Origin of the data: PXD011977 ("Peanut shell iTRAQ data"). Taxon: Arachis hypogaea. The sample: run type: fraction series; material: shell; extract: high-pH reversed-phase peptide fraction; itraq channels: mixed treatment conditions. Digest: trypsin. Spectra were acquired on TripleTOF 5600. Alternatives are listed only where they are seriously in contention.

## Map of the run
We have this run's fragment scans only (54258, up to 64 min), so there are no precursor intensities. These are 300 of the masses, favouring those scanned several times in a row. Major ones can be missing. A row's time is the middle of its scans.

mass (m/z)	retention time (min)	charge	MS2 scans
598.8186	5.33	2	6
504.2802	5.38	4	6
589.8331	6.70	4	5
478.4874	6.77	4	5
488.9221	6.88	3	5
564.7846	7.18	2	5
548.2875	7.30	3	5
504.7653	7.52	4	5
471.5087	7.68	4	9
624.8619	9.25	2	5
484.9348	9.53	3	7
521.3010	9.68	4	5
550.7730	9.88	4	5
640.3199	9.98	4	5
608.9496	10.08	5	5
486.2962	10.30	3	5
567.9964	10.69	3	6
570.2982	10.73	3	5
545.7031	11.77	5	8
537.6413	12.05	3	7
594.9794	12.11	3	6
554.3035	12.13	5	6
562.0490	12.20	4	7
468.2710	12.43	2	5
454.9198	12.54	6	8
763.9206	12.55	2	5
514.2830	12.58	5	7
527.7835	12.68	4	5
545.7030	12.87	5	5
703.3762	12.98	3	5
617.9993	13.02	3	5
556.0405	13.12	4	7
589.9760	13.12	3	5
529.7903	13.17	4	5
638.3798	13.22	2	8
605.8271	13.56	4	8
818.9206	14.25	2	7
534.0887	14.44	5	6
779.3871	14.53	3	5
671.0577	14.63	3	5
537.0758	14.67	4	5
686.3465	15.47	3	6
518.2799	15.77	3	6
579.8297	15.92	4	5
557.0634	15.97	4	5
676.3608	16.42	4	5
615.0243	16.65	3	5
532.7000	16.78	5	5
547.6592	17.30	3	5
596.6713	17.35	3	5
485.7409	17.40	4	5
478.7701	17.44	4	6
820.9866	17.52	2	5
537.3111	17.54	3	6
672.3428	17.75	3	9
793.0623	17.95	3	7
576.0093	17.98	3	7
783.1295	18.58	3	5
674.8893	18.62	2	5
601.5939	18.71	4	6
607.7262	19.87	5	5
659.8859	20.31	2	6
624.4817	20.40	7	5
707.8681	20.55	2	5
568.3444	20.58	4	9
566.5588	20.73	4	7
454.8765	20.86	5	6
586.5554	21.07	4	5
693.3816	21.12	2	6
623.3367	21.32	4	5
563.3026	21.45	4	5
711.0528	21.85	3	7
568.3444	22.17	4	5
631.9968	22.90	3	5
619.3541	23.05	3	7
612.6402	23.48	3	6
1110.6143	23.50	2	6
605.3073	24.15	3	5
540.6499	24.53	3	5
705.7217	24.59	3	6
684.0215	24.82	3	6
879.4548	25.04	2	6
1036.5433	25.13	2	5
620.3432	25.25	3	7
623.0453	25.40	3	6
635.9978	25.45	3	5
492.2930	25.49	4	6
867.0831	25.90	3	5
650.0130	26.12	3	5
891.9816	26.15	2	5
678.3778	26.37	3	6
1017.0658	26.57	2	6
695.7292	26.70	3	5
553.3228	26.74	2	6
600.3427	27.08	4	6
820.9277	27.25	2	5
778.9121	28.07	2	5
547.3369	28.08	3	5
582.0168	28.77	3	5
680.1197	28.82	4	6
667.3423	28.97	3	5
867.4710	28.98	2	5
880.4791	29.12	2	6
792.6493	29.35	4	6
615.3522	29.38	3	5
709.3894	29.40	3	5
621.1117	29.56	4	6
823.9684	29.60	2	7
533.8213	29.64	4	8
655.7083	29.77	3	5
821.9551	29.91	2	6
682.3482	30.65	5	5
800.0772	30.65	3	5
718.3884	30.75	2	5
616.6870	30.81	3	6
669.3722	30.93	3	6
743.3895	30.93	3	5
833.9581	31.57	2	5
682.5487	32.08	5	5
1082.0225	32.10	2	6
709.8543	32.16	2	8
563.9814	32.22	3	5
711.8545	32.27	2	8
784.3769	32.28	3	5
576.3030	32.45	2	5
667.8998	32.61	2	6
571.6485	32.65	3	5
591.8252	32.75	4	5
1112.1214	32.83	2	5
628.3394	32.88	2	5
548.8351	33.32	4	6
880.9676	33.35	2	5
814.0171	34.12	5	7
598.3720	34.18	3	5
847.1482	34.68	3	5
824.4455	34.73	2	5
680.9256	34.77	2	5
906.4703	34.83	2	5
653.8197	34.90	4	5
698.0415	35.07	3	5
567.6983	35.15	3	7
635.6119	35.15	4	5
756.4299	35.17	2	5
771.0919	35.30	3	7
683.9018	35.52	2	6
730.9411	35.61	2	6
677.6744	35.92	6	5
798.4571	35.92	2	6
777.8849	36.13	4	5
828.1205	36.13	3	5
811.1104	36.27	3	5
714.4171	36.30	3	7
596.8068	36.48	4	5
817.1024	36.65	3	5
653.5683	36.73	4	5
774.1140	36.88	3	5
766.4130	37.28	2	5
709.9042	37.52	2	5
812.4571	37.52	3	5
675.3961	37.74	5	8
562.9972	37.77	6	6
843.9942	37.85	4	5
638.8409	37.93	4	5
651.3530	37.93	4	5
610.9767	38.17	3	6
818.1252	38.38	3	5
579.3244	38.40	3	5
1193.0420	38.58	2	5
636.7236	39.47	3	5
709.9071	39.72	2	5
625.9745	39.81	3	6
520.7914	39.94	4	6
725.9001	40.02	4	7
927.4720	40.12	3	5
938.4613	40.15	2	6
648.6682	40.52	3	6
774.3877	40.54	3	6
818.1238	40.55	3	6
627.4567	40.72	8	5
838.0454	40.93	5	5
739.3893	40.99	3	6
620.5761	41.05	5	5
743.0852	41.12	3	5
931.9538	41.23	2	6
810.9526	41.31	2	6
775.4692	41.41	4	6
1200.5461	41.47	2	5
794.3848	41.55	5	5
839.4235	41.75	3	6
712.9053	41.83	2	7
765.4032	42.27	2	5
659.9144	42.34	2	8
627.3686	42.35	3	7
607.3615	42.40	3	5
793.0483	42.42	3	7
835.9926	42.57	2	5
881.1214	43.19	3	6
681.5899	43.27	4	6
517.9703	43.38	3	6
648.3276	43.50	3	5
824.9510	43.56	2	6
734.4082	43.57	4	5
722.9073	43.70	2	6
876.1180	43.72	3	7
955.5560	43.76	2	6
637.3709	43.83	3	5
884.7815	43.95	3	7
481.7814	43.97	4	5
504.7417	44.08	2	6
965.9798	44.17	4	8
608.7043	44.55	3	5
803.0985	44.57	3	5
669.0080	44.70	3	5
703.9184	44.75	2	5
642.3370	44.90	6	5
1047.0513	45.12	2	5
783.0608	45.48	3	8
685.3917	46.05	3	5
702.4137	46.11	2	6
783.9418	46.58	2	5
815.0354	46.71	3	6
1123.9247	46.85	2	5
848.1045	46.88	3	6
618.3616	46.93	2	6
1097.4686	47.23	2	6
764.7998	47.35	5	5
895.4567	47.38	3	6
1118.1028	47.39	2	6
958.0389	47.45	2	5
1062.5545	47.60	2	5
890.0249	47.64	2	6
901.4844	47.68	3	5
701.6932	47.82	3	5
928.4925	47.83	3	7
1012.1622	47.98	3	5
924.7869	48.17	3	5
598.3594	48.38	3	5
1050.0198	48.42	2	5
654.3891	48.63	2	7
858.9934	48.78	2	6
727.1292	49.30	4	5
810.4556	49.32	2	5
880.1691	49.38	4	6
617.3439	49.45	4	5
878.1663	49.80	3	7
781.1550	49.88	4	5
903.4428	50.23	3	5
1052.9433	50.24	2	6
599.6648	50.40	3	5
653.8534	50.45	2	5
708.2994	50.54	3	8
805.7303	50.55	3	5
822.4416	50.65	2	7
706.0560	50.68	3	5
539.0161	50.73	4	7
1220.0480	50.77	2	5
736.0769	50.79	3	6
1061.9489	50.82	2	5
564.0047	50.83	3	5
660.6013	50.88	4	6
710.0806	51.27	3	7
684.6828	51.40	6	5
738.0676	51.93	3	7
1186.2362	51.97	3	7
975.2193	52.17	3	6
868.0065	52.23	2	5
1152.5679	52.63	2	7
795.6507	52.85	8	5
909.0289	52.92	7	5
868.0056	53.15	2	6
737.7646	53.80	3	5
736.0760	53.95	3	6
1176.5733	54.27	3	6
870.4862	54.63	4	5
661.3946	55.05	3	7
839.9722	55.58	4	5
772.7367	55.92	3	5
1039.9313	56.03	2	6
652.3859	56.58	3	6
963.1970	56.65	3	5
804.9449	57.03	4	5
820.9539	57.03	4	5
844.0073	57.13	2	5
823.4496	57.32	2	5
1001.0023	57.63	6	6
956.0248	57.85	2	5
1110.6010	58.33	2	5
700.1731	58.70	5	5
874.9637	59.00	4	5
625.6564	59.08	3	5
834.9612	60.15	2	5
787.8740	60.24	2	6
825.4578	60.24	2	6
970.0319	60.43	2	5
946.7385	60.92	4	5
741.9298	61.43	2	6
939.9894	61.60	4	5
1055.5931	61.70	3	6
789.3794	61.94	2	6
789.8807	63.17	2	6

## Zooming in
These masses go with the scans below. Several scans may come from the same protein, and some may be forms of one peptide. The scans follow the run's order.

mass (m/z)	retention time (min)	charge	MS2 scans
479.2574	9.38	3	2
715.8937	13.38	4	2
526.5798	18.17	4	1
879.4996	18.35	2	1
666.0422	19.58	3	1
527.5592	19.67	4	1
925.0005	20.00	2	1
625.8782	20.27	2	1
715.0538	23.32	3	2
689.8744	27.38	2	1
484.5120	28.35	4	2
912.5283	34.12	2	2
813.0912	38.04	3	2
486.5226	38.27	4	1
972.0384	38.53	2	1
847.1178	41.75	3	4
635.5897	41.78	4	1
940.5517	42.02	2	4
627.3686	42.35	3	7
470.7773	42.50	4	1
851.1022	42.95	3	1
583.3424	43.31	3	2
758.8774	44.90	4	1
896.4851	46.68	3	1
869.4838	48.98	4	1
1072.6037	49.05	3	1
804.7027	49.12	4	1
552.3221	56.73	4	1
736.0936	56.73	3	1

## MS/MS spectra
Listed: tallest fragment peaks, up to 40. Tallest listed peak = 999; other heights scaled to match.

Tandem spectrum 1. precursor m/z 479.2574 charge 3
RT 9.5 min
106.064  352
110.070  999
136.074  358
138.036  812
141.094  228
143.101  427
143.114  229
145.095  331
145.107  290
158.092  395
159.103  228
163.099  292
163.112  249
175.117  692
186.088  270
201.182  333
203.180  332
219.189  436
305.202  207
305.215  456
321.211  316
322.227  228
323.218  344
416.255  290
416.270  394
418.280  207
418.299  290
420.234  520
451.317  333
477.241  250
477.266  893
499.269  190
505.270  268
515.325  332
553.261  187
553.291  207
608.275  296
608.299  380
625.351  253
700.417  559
Peptide: [iTRAQ8plex]-DGMQGQVGLAR, probability 0.99
From: ENTH domain-containing protein (Ahy_B01g055369, A0A445AW16)
Peak assignments:
158.09 → y1-NH3
175.12 → y1
416.26 → y4
420.23 → b1
477.27 → b2
515.33 → y5
608.30 → b3
700.42 → y7

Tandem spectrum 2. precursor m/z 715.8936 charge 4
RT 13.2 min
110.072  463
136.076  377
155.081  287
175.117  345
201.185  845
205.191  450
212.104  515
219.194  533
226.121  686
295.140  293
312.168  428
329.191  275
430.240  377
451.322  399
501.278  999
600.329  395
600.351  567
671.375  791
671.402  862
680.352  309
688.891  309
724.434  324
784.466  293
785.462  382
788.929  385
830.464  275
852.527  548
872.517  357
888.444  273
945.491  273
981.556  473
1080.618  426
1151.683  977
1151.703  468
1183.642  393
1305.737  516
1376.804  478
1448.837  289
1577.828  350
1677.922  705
Peptide: [iTRAQ8plex]-K[iTRAQ8plex]N[Deamidated]EVAPGAAETPNTSLAVATPGR, probability 0.98
From: H15 domain-containing protein (Ahy_A05g022879, A0A445D1U9)
Peak assignments:
155.08 → int PG
175.12 → y1
212.10 → int PN
312.17 → y3-NH3
329.19 → y3
430.24 → y4
501.28 → y5
600.35 → y6
671.38 → y7
688.89 → b8(2+)
724.43 → b9(2+)
784.47 → y8
788.93 → b10(2+)
830.46 → b11-H2O(2+)
852.53 → b2
1151.68 → b5
1183.64 → y12
1305.74 → b7
1376.80 → b8
1677.92 → b11

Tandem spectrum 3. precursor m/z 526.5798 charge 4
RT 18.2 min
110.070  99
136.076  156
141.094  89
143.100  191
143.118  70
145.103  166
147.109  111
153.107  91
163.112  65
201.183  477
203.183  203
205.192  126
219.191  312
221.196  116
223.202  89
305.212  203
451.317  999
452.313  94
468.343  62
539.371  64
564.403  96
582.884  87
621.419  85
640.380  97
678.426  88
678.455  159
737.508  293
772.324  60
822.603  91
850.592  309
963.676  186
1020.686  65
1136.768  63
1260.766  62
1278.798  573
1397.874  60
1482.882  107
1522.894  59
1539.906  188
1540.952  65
Peptide: [iTRAQ8plex]-K[iTRAQ8plex]LIGGSNFGGLK[iTRAQ8plex], probability 0.99
From: Enoyl reductase (ER) domain-containing protein (Ahy_B03g063593, A0A444ZXU4)
Peak assignments:
305.21 → tag ion
451.32 → y1
539.37 → b5(2+)
564.40 → y2
582.88 → b6(2+)
621.42 → y3
678.46 → y4
737.51 → b1
822.60 → a2
850.59 → b2
963.68 → b3
1020.69 → b4
1260.77 → b7-H2O
1278.80 → b7
1482.88 → b9
1522.89 → b10-NH3
1539.91 → b10

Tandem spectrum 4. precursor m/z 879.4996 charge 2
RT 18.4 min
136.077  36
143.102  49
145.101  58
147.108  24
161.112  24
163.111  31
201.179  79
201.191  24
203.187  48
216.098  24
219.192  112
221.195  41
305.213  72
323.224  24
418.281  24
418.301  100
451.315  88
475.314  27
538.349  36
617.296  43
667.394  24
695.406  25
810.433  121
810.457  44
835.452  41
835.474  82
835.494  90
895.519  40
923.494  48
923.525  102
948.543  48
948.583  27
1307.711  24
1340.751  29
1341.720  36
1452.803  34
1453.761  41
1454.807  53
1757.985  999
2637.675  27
Peptide: [iTRAQ8plex]-LGGYDIPAESK[iTRAQ8plex], probability 0.99
From: Trans-cinnamate 4-monooxygenase (Ahy_B01g051596, A0A445AMC5)
Peak assignments:
136.08 → imm(Y)
305.21 → tag ion
418.30 → b1
451.32 → y1
475.31 → b2
538.35 → y2
667.39 → y3
695.41 → b4
810.43 → b5
835.47 → y5
895.52 → a6
923.53 → b6
948.58 → y6
1757.99 → precursor

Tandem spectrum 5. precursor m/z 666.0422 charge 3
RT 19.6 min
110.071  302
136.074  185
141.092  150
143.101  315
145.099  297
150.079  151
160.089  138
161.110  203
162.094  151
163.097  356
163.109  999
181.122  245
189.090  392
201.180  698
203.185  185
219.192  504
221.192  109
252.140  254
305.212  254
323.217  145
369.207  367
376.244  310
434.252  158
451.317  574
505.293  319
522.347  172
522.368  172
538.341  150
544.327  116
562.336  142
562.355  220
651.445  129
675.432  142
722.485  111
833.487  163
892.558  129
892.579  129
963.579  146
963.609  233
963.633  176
Peptide: [iTRAQ8plex]-AVSLLGAGENEEAK[iTRAQ8plex], probability 0.90
From: EF-hand domain-containing protein (Ahy_B02g059439, A0A445AGT6)
Peak assignments:
305.21 → tag ion
376.24 → b1
451.32 → y1
522.35 → y2
562.36 → b3
675.43 → b4

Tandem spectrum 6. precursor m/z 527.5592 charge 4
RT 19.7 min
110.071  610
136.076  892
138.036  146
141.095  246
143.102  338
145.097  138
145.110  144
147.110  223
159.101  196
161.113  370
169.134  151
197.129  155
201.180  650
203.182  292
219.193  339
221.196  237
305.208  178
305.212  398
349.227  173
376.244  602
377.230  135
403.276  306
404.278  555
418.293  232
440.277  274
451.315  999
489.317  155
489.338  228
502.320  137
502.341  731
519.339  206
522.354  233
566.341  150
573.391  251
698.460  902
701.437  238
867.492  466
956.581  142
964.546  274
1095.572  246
Peptide: [iTRAQ8plex]-ITPHNPMLITYAK[iTRAQ8plex], probability 0.99
From: RRM domain-containing protein (Ahy_B06g080555, A0A444YIA4)
Peak assignments:
110.07 → imm(H)
136.08 → imm(Y)
305.21 → tag ion
377.23 → b4(2+)
418.29 → b1
451.32 → y1
519.34 → b2
522.35 → y2
867.49 → b5
964.55 → b6
1095.57 → b7

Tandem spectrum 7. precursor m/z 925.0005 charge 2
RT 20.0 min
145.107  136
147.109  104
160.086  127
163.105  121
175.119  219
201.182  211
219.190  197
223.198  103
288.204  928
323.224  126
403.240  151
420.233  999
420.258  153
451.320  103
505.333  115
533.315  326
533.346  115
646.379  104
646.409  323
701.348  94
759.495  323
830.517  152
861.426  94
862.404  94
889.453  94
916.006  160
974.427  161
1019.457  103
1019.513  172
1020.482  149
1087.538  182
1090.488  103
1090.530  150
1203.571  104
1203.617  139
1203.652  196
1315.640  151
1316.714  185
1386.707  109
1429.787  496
Peptide: [iTRAQ8plex]-DIILAGTSQNEDLR, probability 0.99
From: H15 domain-containing protein (Ahy_A05g022879, A0A445D1U9)
Peak assignments:
175.12 → y1
288.20 → y2
420.23 → b1
505.33 → a2
533.32 → b2
646.41 → b3
759.50 → b4
830.52 → b5
916.01 → precursor-H2O(2+)
1019.46 → y9
1090.53 → y10
1203.62 → y11
1429.79 → y13

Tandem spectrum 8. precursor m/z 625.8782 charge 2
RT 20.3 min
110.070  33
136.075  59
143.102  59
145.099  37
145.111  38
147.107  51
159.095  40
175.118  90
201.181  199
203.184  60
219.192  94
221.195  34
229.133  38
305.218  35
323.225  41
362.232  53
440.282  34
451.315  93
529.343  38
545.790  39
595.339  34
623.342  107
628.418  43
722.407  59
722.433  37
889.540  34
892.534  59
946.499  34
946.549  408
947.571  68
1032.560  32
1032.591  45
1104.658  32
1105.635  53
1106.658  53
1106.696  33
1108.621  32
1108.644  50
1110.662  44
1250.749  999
Peptide: [iTRAQ8plex]-GFNVVAIAR, probability 0.99
From: Divinyl chlorophyllide a 8-vinyl-reductase, chloroplastic (Ahy_A10g047590, A0A445B319)
Peak assignments:
175.12 → y1
229.13 → y2-NH3
362.23 → b1
529.34 → y5
595.34 → a3
623.34 → b3
628.42 → y6
722.41 → b4
889.54 → y8
892.53 → b6
1250.75 → precursor

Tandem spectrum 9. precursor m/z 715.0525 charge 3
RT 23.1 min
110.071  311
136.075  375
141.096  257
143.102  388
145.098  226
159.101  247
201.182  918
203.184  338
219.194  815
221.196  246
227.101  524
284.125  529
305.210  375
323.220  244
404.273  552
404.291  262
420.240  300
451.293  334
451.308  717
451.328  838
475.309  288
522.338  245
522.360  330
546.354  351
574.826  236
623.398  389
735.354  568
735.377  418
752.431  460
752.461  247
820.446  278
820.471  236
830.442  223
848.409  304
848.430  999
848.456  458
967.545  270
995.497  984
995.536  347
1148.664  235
Peptide: [iTRAQ8plex]-DNSGGLFPEGIETAK[iTRAQ8plex], probability 0.99
From: C-terminal processing peptidase (Ahy_B09g098322, A0A444XR21)
Peak assignments:
284.13 → int PEG
305.21 → tag ion
420.24 → b1
451.31 → y1
522.36 → y2
574.83 → y8(2+)
623.40 → y3
735.35 → b5
752.43 → y4
820.45 → a6
830.44 → b6-H2O
848.43 → b6
995.50 → b7
1148.66 → y8

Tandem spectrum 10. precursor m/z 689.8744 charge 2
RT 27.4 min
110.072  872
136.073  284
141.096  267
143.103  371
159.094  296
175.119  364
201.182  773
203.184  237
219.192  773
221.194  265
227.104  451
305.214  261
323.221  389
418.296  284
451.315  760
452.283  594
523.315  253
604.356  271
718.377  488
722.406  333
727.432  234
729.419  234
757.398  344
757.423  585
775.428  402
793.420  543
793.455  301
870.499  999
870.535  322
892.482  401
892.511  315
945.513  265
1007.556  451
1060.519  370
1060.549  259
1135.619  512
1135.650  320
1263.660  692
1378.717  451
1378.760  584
Peptide: [iTRAQ8plex]-FASFIHQQP, probability 0.98
From: Alpha/beta hydrolase fold-3 domain-containing protein (Ahy_B10g103163, A0A444X3C5)
Peak assignments:
110.07 → imm(H)
227.10 → y2-NH3
305.21 → tag ion
452.28 → b1
523.32 → b2
729.42 → a4
757.42 → b4
870.50 → b5
1007.56 → b6
1135.62 → b7
1263.66 → b8

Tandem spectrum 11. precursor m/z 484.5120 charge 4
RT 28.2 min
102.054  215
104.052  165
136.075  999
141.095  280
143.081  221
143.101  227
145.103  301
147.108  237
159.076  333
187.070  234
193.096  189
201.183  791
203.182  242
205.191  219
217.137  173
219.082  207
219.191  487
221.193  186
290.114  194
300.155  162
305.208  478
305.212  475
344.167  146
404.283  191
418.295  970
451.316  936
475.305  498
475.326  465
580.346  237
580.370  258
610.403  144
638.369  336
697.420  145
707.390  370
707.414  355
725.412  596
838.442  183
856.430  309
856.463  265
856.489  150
Peptide: [iTRAQ8plex]-IGYSMIADAEEK[iTRAQ8plex], probability 0.99
From: Cysteine synthase (Ahy_A09g044323, A0A445BK32)
Peak assignments:
102.05 → imm(E)
104.05 → imm(M)
136.08 → imm(Y)
300.16 → int IAD
305.21 → tag ion
418.30 → b1
451.32 → y1
475.33 → b2
580.37 → y2
697.42 → a4
707.41 → b4-H2O
725.41 → b4
838.44 → b5-H2O
856.46 → b5

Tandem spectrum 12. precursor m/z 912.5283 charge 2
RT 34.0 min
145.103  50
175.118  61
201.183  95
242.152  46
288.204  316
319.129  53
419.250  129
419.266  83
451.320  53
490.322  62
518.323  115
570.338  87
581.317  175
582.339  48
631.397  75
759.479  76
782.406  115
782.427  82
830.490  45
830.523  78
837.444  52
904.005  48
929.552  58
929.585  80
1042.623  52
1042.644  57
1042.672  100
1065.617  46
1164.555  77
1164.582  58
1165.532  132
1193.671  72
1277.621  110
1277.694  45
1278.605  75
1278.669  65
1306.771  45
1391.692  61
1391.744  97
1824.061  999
Peptide: [iTRAQ8plex]-NVLQAVIPN[Deamidated]APNLR, probability 0.85; [iTRAQ8plex]-NVLQAVIPNAPN[Deamidated]LR, probability 0.10
Positional isomers that this scan does not fully resolve.
From: PRISE-like Rossmann-fold domain-containing protein (Ahy_B05g075966, A0A444Z2C3)
Peak assignments (top candidate):
175.12 → y1
288.20 → y2
419.25 → b1
490.32 → a2
518.32 → b2
570.34 → y5
631.40 → b3
759.48 → b4
782.41 → y7
830.49 → b5
904.01 → precursor-NH3(2+)
929.59 → b6
1042.64 → b7
1065.62 → y10
1193.67 → y11
1306.77 → y12
1824.06 → precursor

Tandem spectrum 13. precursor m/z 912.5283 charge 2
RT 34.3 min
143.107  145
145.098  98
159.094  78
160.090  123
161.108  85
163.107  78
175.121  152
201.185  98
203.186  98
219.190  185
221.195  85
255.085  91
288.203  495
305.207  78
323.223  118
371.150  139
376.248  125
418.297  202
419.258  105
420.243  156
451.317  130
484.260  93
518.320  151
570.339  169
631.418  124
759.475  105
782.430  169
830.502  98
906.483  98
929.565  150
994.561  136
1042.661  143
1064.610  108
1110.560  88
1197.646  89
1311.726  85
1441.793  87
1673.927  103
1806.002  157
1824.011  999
Same precursor as scan 12 and at about the same time. Recurring here: that scan's b2, b4, b5, b6, b7, y1, y2 and y5.
Peptide: [iTRAQ8plex]-NVLQAVIPN[Deamidated]APNLR, probability 0.60; [iTRAQ8plex]-NVLQAVIPNAPN[Deamidated]LR, probability 0.35
Positional isomers that this scan does not fully resolve.
From: PRISE-like Rossmann-fold domain-containing protein (Ahy_B05g075966, A0A444Z2C3)
Peak assignments (top candidate):
175.12 → y1
288.20 → y2
419.26 → b1
518.32 → b2
570.34 → y5
631.42 → b3
759.48 → b4
782.43 → y7
830.50 → b5
929.57 → b6
994.56 → y9
1042.66 → b7

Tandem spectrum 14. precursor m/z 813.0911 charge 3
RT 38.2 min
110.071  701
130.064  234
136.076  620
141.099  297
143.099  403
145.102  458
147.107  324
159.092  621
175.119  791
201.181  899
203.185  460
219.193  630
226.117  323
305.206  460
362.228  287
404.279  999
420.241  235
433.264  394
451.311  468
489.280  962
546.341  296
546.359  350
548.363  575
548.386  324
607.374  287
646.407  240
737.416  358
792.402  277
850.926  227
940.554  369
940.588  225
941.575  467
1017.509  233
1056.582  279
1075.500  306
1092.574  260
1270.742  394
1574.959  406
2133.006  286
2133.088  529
Peptide: [iTRAQ8plex]-VAFDALVWRPMNEDGASVR, probability 0.90
From: EF-hand domain-containing protein (Ahy_B02g059439, A0A445AGT6)
Peak assignments:
159.09 → imm(W)
175.12 → y1
404.28 → b1
489.28 → y5
737.42 → b4
850.93 → y15(2+)
1017.51 → y18(2+)
1075.50 → y10

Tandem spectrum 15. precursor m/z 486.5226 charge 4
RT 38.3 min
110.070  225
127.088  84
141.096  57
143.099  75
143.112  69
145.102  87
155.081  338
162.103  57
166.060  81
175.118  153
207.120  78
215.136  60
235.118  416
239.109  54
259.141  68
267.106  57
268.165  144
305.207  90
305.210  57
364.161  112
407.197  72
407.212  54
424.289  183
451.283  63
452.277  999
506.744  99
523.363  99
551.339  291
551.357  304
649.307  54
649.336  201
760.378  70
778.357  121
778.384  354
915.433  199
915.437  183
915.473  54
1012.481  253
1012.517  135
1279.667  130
Peptide: [iTRAQ8plex]-FVLPGLPHELEMTR, probability 0.99
From: a variant or close relative of Glycosyltransferase (Ahy_B05g079613, A0A444ZAI1)
Peak assignments:
110.07 → imm(H)
127.09 → int PG-CO
155.08 → int PG
175.12 → y1
235.12 → int PH
259.14 → y2-NH3
268.17 → int LPG
364.16 → int PHE
407.21 → y3
424.29 → a1
452.28 → b1
506.74 → y8(2+)
523.36 → a2
551.36 → b2
649.34 → y5
760.38 → y6-H2O
778.38 → y6
915.44 → y7
1012.48 → y8
1279.67 → y11

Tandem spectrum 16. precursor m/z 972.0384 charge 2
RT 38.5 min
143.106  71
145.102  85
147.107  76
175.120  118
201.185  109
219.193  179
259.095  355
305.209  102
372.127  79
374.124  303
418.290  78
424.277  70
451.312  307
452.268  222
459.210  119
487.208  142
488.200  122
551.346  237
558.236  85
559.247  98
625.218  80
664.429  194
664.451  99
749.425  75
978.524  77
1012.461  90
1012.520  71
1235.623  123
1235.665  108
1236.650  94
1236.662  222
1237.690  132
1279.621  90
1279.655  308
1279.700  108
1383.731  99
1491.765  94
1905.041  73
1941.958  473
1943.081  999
The same neutral mass as scan 15, in a different charge state and at about the same time. Shared peaks include scan 15's b2, y1 and y11.
Peptide: [iTRAQ8plex]-FVLPGLPHELEMTR, probability 0.60; another sequence or form, probability 0.40
From: a variant or close relative of Glycosyltransferase (Ahy_B05g079613, A0A444ZAI1), if the peptide is right
Peak assignments:
175.12 → y1
551.35 → b2
664.43 → b3
1279.66 → y11
1943.08 → precursor

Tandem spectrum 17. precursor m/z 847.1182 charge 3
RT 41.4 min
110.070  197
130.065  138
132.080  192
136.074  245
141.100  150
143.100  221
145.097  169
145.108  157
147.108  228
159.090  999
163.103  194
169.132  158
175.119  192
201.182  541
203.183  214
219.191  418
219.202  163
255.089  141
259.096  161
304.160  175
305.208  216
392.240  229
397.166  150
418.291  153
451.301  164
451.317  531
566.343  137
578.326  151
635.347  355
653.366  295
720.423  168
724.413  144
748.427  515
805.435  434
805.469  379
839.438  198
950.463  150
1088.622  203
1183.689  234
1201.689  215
Peptide: [iTRAQ8plex]-SWGLGPVSLWANQDASDK[iTRAQ8plex], probability 0.99
From: Glycosyltransferase (Ahy_B05g079613, A0A444ZAI1)
Peak assignments:
159.09 → imm(W)
392.24 → b1
451.32 → y1
566.34 → y2
578.33 → b2
635.35 → b3
653.37 → y3
724.41 → y4
748.43 → b4
805.44 → b5
839.44 → y5
950.46 → y6-NH3
1088.62 → b8
1183.69 → b9-H2O
1201.69 → b9

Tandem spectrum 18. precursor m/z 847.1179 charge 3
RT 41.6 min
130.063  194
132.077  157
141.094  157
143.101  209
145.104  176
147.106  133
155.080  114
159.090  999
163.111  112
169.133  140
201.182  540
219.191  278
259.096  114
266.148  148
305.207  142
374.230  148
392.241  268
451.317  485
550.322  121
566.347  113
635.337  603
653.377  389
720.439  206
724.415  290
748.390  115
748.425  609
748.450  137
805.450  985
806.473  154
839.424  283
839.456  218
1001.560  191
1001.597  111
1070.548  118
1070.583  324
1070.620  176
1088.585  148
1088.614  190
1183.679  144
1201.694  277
Same precursor as scan 17 and at about the same time. Shared peaks include scan 17's b5, b8, b9, y1, y2, y3, y4 and y5.
Peptide: [iTRAQ8plex]-SWGLGPVSLWANQDASDK[iTRAQ8plex], probability 0.99
From: Glycosyltransferase (Ahy_B05g079613, A0A444ZAI1)
Peak assignments:
155.08 → int GP
159.09 → imm(W)
392.24 → b1
451.32 → y1
550.32 → a2
566.35 → y2
635.34 → b3
653.38 → y3
724.42 → y4
748.43 → b4
805.45 → b5
839.46 → y5
1001.56 → b7
1070.58 → b8-H2O
1088.61 → b8
1183.68 → b9-H2O
1201.69 → b9

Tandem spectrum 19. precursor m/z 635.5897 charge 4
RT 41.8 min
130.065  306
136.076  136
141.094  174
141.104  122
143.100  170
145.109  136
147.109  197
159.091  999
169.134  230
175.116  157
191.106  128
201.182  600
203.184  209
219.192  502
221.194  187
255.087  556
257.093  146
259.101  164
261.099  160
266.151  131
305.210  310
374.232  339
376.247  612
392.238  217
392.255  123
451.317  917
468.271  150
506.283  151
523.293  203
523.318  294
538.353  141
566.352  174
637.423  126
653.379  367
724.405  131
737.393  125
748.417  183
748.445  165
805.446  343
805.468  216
The same neutral mass as scan 18, at another charge and at about the same time. Recurring here: scan 18's b1, b4, b5, y1, y2, y3 and y4.
Peptide: [iTRAQ8plex]-SWGLGPVSLWANQDASDK[iTRAQ8plex], probability 0.90
From: Glycosyltransferase (Ahy_B05g079613, A0A444ZAI1)
Peak assignments:
159.09 → imm(W)
305.21 → tag ion
392.24 → b1
451.32 → y1
566.35 → y2
653.38 → y3
724.41 → y4
748.42 → b4
805.45 → b5

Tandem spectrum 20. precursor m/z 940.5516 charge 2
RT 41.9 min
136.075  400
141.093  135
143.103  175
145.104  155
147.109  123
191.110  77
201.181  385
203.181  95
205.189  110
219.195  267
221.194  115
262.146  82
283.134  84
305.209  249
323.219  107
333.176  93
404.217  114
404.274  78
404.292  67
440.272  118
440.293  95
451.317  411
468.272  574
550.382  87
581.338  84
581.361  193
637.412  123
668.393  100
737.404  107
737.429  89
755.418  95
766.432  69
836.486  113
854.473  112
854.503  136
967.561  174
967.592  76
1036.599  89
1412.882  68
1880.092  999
Peptide: [iTRAQ8plex]-YLSSVLFESVK[iTRAQ8plex], probability 0.99
From: Cysteine synthase (Ahy_A09g044323, A0A445BK32)
Peak assignments:
136.08 → imm(Y)
305.21 → tag ion
440.27 → a1
451.32 → y1
468.27 → b1
550.38 → y2
581.36 → b2
637.41 → y3
668.39 → b3
737.40 → b4-H2O
755.42 → b4
836.49 → b5-H2O
854.50 → b5
967.56 → b6
1880.09 → precursor

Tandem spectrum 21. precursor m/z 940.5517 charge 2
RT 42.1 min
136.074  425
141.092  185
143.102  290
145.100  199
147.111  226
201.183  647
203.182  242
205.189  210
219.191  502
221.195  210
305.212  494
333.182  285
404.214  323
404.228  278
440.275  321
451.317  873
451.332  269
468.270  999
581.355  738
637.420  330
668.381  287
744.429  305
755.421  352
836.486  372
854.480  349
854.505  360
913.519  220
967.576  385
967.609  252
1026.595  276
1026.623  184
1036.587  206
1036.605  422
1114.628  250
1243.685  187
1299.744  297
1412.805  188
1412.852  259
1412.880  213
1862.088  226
Same precursor as scan 20 and at about the same time. The peaks in common include that scan's b1, b2, b3, b4, b5, b6, y1 and y3.
Peptide: [iTRAQ8plex]-YLSSVLFESVK[iTRAQ8plex], probability 0.99
From: Cysteine synthase (Ahy_A09g044323, A0A445BK32)
Peak assignments:
136.07 → imm(Y)
305.21 → tag ion
440.28 → a1
451.32 → y1
468.27 → b1
581.36 → b2
637.42 → y3
668.38 → b3
755.42 → b4
836.49 → b5-H2O
854.51 → b5
913.52 → y5
967.58 → b6
1026.62 → y6
1114.63 → b7
1243.69 → b8
1299.74 → y9
1412.85 → y10

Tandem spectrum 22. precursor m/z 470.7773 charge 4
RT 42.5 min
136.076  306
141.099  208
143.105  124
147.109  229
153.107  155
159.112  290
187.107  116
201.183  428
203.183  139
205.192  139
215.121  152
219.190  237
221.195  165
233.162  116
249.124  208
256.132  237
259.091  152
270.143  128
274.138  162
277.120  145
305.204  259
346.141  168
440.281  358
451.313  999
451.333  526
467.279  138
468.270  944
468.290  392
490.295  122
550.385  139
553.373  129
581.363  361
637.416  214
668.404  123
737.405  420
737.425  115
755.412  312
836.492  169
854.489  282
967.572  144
The same neutral mass as scan 20, at another charge. Recurring here: that scan's b2, b3, b4, b5, b6, y1, y2 and y3.
Peptide: [iTRAQ8plex]-YLSSVLFESVK[iTRAQ8plex], probability 0.99
From: Cysteine synthase (Ahy_A09g044323, A0A445BK32)
Peak assignments:
136.08 → imm(Y)
159.11 → int SV-CO
187.11 → int SV
249.12 → int FE-CO
274.14 → int SSV
277.12 → int FE
440.28 → a1
451.31 → y1
468.27 → b1
550.39 → y2
553.37 → a2
581.36 → b2
637.42 → y3
668.40 → b3
737.41 → b4-H2O
755.41 → b4
836.49 → b5-H2O
854.49 → b5
967.57 → b6

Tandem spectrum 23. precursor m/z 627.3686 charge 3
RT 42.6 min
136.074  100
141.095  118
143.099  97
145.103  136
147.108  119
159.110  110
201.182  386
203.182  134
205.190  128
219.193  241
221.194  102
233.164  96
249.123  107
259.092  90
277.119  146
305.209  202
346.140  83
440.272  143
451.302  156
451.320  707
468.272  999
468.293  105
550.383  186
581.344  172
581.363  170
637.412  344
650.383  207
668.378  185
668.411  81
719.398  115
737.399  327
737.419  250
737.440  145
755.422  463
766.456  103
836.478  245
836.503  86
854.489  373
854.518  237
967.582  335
The same neutral mass as scan 22, at another charge and at about the same time. Recurring here: scan 22's b1, b2, b4, b5, b6, y1, y2 and y3.
Peptide: [iTRAQ8plex]-YLSSVLFESVK[iTRAQ8plex], probability 0.99
From: Cysteine synthase (Ahy_A09g044323, A0A445BK32)
Peak assignments:
136.07 → imm(Y)
249.12 → int FE-CO
277.12 → int FE
451.32 → y1
468.27 → b1
550.38 → y2
581.36 → b2
637.41 → y3
650.38 → y9(2+)
737.42 → b4-H2O
755.42 → b4
766.46 → y4
836.48 → b5-H2O
854.49 → b5
967.58 → b6

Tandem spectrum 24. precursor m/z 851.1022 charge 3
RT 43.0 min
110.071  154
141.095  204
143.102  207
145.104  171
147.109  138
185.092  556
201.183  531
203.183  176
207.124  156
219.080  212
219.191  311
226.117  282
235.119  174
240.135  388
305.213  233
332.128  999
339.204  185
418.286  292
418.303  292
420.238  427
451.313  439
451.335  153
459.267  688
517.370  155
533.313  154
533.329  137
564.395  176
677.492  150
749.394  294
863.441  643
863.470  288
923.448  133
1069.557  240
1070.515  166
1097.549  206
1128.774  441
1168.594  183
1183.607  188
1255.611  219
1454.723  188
Peptide: [iTRAQ8plex]-DLSENPHASLLFYWDGLNR, probability 0.99
From: NAD(P)H-hydrate epimerase (Ahy_A08g038486, A0A445BTK6)
Peak assignments:
110.07 → imm(H)
305.21 → tag ion
420.24 → b1
459.27 → y4
533.33 → b2
749.39 → b4
863.44 → b5
923.45 → y7
1069.56 → a7
1070.52 → y8
1097.55 → b7
1168.59 → b8
1183.61 → y9
1255.61 → b9
1454.72 → y12

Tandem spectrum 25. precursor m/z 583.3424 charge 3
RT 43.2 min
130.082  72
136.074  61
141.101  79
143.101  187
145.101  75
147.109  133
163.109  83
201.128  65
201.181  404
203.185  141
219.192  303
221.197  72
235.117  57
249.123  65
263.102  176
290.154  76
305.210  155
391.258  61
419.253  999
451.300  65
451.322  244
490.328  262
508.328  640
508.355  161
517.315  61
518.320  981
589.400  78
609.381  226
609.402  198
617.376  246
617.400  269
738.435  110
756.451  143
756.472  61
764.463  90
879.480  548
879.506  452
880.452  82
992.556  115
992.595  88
Peptide: [iTRAQ8plex]-NVVFDIFTGK[iTRAQ8plex], probability 0.99
From: Trans-cinnamate 4-monooxygenase (Ahy_B01g051596, A0A445AMC5)
Peak assignments:
249.12 → int FT
263.10 → int FD
305.21 → tag ion
391.26 → a1
419.25 → b1
451.32 → y1
490.33 → a2
508.33 → y2
518.32 → b2
589.40 → a3
609.38 → y3
617.40 → b3
738.44 → y4-H2O
756.45 → y4
764.46 → b4
879.48 → b5
992.56 → b6

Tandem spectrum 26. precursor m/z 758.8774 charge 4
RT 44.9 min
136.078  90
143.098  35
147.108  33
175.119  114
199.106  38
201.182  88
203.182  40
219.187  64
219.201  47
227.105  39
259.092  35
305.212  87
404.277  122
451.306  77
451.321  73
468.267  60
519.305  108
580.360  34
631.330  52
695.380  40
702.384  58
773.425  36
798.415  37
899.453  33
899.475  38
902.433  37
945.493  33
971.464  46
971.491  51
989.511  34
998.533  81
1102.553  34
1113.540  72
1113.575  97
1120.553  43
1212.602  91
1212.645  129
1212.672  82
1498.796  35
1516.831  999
Peptide: [iTRAQ8plex]-YYAAESMLILDPETGEYSDEK[iTRAQ8plex], probability 0.90
From: Divinyl chlorophyllide a 8-vinyl-reductase, chloroplastic (Ahy_A10g047590, A0A445B319)
Peak assignments:
136.08 → imm(Y)
305.21 → tag ion
451.32 → y1
468.27 → b1
580.36 → y2
631.33 → b2
695.38 → y3
702.38 → b3
773.43 → b4
945.49 → y5
971.49 → b6-H2O
1113.54 → y7-H2O

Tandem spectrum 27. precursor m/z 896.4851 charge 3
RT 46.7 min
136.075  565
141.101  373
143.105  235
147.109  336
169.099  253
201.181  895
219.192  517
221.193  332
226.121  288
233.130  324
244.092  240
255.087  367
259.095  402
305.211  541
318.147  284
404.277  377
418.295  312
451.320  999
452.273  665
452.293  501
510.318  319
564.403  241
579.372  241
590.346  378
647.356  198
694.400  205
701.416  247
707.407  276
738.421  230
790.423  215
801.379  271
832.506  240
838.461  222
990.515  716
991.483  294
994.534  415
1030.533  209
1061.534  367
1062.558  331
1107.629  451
Peptide: [iTRAQ8plex]-FPASMVGLPAGVEAFN[Deamidated]VDAGK[iTRAQ8plex] isolated at M+1, probability 0.65; [iTRAQ8plex]-FPASMVGLPAGVEAFNVDAGK[iTRAQ8plex] isolated at M+2, probability 0.15; another sequence or form, probability 0.20
A deamidated peptide is hard to tell from a heavier isotope of the unmodified one.
From: Glycosyltransferase (Ahy_B05g079613, A0A444ZAI1), if the peptide is right
Peak assignments (top candidate):
226.12 → int PAG
244.09 → int DAG
305.21 → tag ion
318.15 → int SMV
451.32 → y1
452.27 → b1
579.37 → y3
694.40 → y4
707.41 → b4
790.42 → y13(2+)
838.46 → y14-NH3(2+)
990.52 → y17(2+)
994.53 → b7
1107.63 → b8

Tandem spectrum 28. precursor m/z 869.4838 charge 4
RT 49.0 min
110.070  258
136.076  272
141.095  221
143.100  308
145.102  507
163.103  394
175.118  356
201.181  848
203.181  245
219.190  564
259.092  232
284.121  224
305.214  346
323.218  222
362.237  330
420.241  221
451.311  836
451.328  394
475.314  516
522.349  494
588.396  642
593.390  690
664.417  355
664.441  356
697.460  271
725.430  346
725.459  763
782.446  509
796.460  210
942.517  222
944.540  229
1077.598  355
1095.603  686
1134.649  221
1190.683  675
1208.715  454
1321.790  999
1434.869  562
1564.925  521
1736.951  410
Peptide: [iTRAQ8plex]-GLIHPGESILIEPTSGNTGIGLAFMAAAK[iTRAQ8plex] isolated at M+1, probability 0.40; [iTRAQ8plex]-GLIHPGESILIEPTSGN[Deamidated]TGIGLAFMAAAK[iTRAQ8plex], probability 0.35; another sequence or form, probability 0.25
A deamidated peptide is hard to tell from a heavier isotope of the unmodified one.
From: Cysteine synthase (Ahy_A09g044323, A0A445BK32), if the peptide is right
Peak assignments (top candidate):
110.07 → imm(H)
284.12 → int PGE
362.24 → b1
451.31 → y1
475.31 → b2
522.35 → y2
588.40 → b3
593.39 → y3
664.44 → y4
697.46 → a4
725.46 → b4
782.45 → b12(2+)
944.54 → b16-H2O(2+)
1077.60 → b8-H2O
1095.60 → b8
1190.68 → b9-H2O
1208.72 → b9
1321.79 → b10
1434.87 → b11

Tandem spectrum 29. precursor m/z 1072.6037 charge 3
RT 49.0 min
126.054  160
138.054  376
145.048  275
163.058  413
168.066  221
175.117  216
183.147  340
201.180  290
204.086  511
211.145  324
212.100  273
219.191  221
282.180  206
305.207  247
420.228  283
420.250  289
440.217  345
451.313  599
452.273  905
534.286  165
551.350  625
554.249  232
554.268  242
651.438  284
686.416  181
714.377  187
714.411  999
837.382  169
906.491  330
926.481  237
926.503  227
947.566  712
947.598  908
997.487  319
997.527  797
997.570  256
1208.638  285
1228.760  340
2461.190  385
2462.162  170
Peptide: [iTRAQ8plex]-FVYPDAPGGIDNPLINPLAPGAASLK[iTRAQ8plex], probability 0.90
From: 2-hydroxyisoflavanone dehydratase (DS421_19g674220, A0A6B9VE38)
Peak assignments:
211.15 → int PL
282.18 → int PLA
440.22 → int IDNP
451.31 → y1
452.27 → b1
551.35 → b2
651.44 → y3
686.42 → a3
714.41 → b3
926.50 → b5
947.60 → y7
997.53 → b6
1208.64 → b9
1228.76 → y10

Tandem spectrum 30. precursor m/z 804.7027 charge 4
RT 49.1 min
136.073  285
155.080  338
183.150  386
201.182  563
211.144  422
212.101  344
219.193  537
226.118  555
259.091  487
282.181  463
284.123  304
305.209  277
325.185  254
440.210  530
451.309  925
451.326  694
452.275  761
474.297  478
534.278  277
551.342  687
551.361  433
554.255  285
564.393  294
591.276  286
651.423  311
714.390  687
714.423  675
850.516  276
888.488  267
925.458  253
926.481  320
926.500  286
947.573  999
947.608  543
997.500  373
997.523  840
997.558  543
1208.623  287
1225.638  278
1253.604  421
The same neutral mass as scan 29, in a different charge state and at about the same time. Recurring here: that scan's b1, b2, b3, b5, b6, b9 and y3.
Peptide: [iTRAQ8plex]-FVYPDAPGGIDNPLINPLAPGAASLK[iTRAQ8plex], probability 0.90
From: 2-hydroxyisoflavanone dehydratase (DS421_19g674220, A0A6B9VE38)
Peak assignments:
136.07 → imm(Y)
212.10 → int PGG
226.12 → int APG
282.18 → int PLA
284.12 → int PDA
305.21 → tag ion
325.19 → int NPL
440.21 → int IDNP
451.33 → y1
452.28 → b1
474.30 → y7(2+)
551.34 → b2
554.26 → int PGGIDN
564.39 → y2
651.42 → y3
714.42 → b3
850.52 → y6
926.50 → b5
947.57 → y7
997.52 → b6
1208.62 → b9

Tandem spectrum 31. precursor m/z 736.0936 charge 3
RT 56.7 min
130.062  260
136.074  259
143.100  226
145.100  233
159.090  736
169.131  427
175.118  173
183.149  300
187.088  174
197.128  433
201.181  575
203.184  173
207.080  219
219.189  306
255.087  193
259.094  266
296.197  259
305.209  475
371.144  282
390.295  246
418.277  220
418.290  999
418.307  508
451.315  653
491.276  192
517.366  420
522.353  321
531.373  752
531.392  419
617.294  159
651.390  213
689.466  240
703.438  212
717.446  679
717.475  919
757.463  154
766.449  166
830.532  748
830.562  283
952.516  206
Peptide: [iTRAQ8plex]-ILWIPVVEWDEAK[iTRAQ8plex], probability 0.99
From: Protein SIEVE ELEMENT OCCLUSION B (Ahy_B09g097958, A0A444XQ91)
Peak assignments:
159.09 → imm(W)
305.21 → tag ion
390.30 → a1
418.29 → b1
451.32 → y1
522.35 → y2
531.37 → b2
651.39 → y3
689.47 → a3
717.45 → b3
830.53 → b4
952.52 → y5

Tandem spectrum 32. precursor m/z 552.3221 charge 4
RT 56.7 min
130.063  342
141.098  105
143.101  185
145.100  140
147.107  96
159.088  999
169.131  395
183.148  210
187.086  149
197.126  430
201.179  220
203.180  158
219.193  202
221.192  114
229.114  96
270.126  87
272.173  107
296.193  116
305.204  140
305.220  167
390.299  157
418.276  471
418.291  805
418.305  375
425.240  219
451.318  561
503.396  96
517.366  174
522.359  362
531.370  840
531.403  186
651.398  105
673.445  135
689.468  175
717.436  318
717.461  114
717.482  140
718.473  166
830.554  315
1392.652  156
Same neutral mass as scan 31, at another charge and at about the same time. The peaks in common include scan 31's b1, b2, b3, y1, y2 and y3.
Peptide: [iTRAQ8plex]-ILWIPVVEWDEAK[iTRAQ8plex], probability 0.99
From: Protein SIEVE ELEMENT OCCLUSION B (Ahy_B09g097958, A0A444XQ91)
Peak assignments:
390.30 → a1
418.29 → b1
425.24 → int PVVE
451.32 → y1
522.36 → y2
531.37 → b2
651.40 → y3
689.47 → a3
717.46 → b3
830.55 → b4

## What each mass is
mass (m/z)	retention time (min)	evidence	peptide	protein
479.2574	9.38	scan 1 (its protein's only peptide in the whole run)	[iTRAQ8plex]-DGMQGQVGLAR	ENTH domain-containing protein (A0A445AW16) (rests on one peptide)
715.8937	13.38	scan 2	[iTRAQ8plex]-K[iTRAQ8plex]N[Deamidated]EVAPGAAETPNTSLAVATPGR	H15 domain-containing protein (A0A445D1U9)
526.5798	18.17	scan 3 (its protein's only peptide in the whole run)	[iTRAQ8plex]-K[iTRAQ8plex]LIGGSNFGGLK[iTRAQ8plex]	Enoyl reductase (ER) domain-containing protein (A0A444ZXU4) (rests on one peptide)
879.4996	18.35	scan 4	[iTRAQ8plex]-LGGYDIPAESK[iTRAQ8plex]	Trans-cinnamate 4-monooxygenase (A0A445AMC5)
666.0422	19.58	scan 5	[iTRAQ8plex]-AVSLLGAGENEEAK[iTRAQ8plex]	EF-hand domain-containing protein (A0A445AGT6)
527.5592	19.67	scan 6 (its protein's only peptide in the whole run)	[iTRAQ8plex]-ITPHNPMLITYAK[iTRAQ8plex]	RRM domain-containing protein (A0A444YIA4) (rests on one peptide)
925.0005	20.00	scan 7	[iTRAQ8plex]-DIILAGTSQNEDLR	H15 domain-containing protein (A0A445D1U9)
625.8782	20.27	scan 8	[iTRAQ8plex]-GFNVVAIAR	Divinyl chlorophyllide a 8-vinyl-reductase, chloroplastic (A0A445B319)
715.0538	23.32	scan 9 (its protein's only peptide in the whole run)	[iTRAQ8plex]-DNSGGLFPEGIETAK[iTRAQ8plex]	C-terminal processing peptidase (A0A444XR21) (rests on one peptide)
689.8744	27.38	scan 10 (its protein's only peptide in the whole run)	[iTRAQ8plex]-FASFIHQQP	Alpha/beta hydrolase fold-3 domain-containing protein (A0A444X3C5) (rests on one peptide)
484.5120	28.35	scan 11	[iTRAQ8plex]-IGYSMIADAEEK[iTRAQ8plex]	Cysteine synthase (A0A445BK32)
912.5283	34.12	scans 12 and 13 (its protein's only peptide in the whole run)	[iTRAQ8plex]-NVLQAVIPN[Deamidated]APNLR (site uncertain)	PRISE-like Rossmann-fold domain-containing protein (A0A444Z2C3) (rests on one peptide)
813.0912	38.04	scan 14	[iTRAQ8plex]-VAFDALVWRPMNEDGASVR	EF-hand domain-containing protein (A0A445AGT6)
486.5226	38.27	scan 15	[iTRAQ8plex]-FVLPGLPHELEMTR	a variant or close relative of Glycosyltransferase (A0A444ZAI1)
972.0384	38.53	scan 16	[iTRAQ8plex]-FVLPGLPHELEMTR (uncertain)	a variant or close relative of Glycosyltransferase (A0A444ZAI1), if the peptide is right
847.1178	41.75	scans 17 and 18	[iTRAQ8plex]-SWGLGPVSLWANQDASDK[iTRAQ8plex]	Glycosyltransferase (A0A444ZAI1)
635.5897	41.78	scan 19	[iTRAQ8plex]-SWGLGPVSLWANQDASDK[iTRAQ8plex]	Glycosyltransferase (A0A444ZAI1)
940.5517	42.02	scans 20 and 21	[iTRAQ8plex]-YLSSVLFESVK[iTRAQ8plex]	Cysteine synthase (A0A445BK32)
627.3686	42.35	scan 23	[iTRAQ8plex]-YLSSVLFESVK[iTRAQ8plex]	Cysteine synthase (A0A445BK32)
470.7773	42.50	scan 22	[iTRAQ8plex]-YLSSVLFESVK[iTRAQ8plex]	Cysteine synthase (A0A445BK32)
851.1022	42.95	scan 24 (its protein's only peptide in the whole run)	[iTRAQ8plex]-DLSENPHASLLFYWDGLNR	NAD(P)H-hydrate epimerase (A0A445BTK6) (rests on one peptide)
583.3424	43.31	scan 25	[iTRAQ8plex]-NVVFDIFTGK[iTRAQ8plex]	Trans-cinnamate 4-monooxygenase (A0A445AMC5)
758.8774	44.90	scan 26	[iTRAQ8plex]-YYAAESMLILDPETGEYSDEK[iTRAQ8plex]	Divinyl chlorophyllide a 8-vinyl-reductase, chloroplastic (A0A445B319)
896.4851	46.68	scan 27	[iTRAQ8plex]-FPASMVGLPAGVEAFN[Deamidated]VDAGK[iTRAQ8plex] isolated at M+1 (uncertain)	Glycosyltransferase (A0A444ZAI1), if the peptide is right
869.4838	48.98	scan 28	[iTRAQ8plex]-GLIHPGESILIEPTSGNTGIGLAFMAAAK[iTRAQ8plex] isolated at M+1 (only a guess)	Cysteine synthase (A0A445BK32), if the peptide is right
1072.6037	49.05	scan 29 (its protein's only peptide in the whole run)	[iTRAQ8plex]-FVYPDAPGGIDNPLINPLAPGAASLK[iTRAQ8plex]	2-hydroxyisoflavanone dehydratase (A0A6B9VE38) (rests on one peptide)
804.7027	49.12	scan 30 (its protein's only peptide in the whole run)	[iTRAQ8plex]-FVYPDAPGGIDNPLINPLAPGAASLK[iTRAQ8plex]	2-hydroxyisoflavanone dehydratase (A0A6B9VE38) (rests on one peptide)
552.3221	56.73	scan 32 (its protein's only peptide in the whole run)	[iTRAQ8plex]-ILWIPVVEWDEAK[iTRAQ8plex]	Protein SIEVE ELEMENT OCCLUSION B (A0A444XQ91) (rests on one peptide)
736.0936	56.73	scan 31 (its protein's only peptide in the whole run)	[iTRAQ8plex]-ILWIPVVEWDEAK[iTRAQ8plex]	Protein SIEVE ELEMENT OCCLUSION B (A0A444XQ91) (rests on one peptide)

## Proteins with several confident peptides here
- Scans 2 and 7: 2 peptides of H15 domain-containing protein (Ahy_A05g022879, A0A445D1U9). These scans cover residues 210-232 and 385-398 of its 525 residues.
- Scans 4 and 25: 2 peptides of Trans-cinnamate 4-monooxygenase (Ahy_B01g051596, A0A445AMC5). These scans cover residues 104-113 and 385-395 of its 505 residues.
- Scans 5 and 14: 2 peptides of EF-hand domain-containing protein (Ahy_B02g059439, A0A445AGT6). These scans cover residues 457-470 and 646-664 of its 924 residues.
- Scans 8 and 26: 2 peptides of Divinyl chlorophyllide a 8-vinyl-reductase, chloroplastic (Ahy_A10g047590, A0A445B319). These scans cover residues 107-115 and 364-384 of its 433 residues.
- Scans 11, 20, 21, 22 and 23: 2 peptides of Cysteine synthase (Ahy_A09g044323, A0A445BK32). These scans cover residues 52-63 and 305-315 of its 325 residues. Scan 28 may belong here too.
- Scans 15, 17, 18 and 19: 2 peptides of Glycosyltransferase (Ahy_B05g079613, A0A444ZAI1) or of its close relatives. Scans 16 and 27 may belong here too.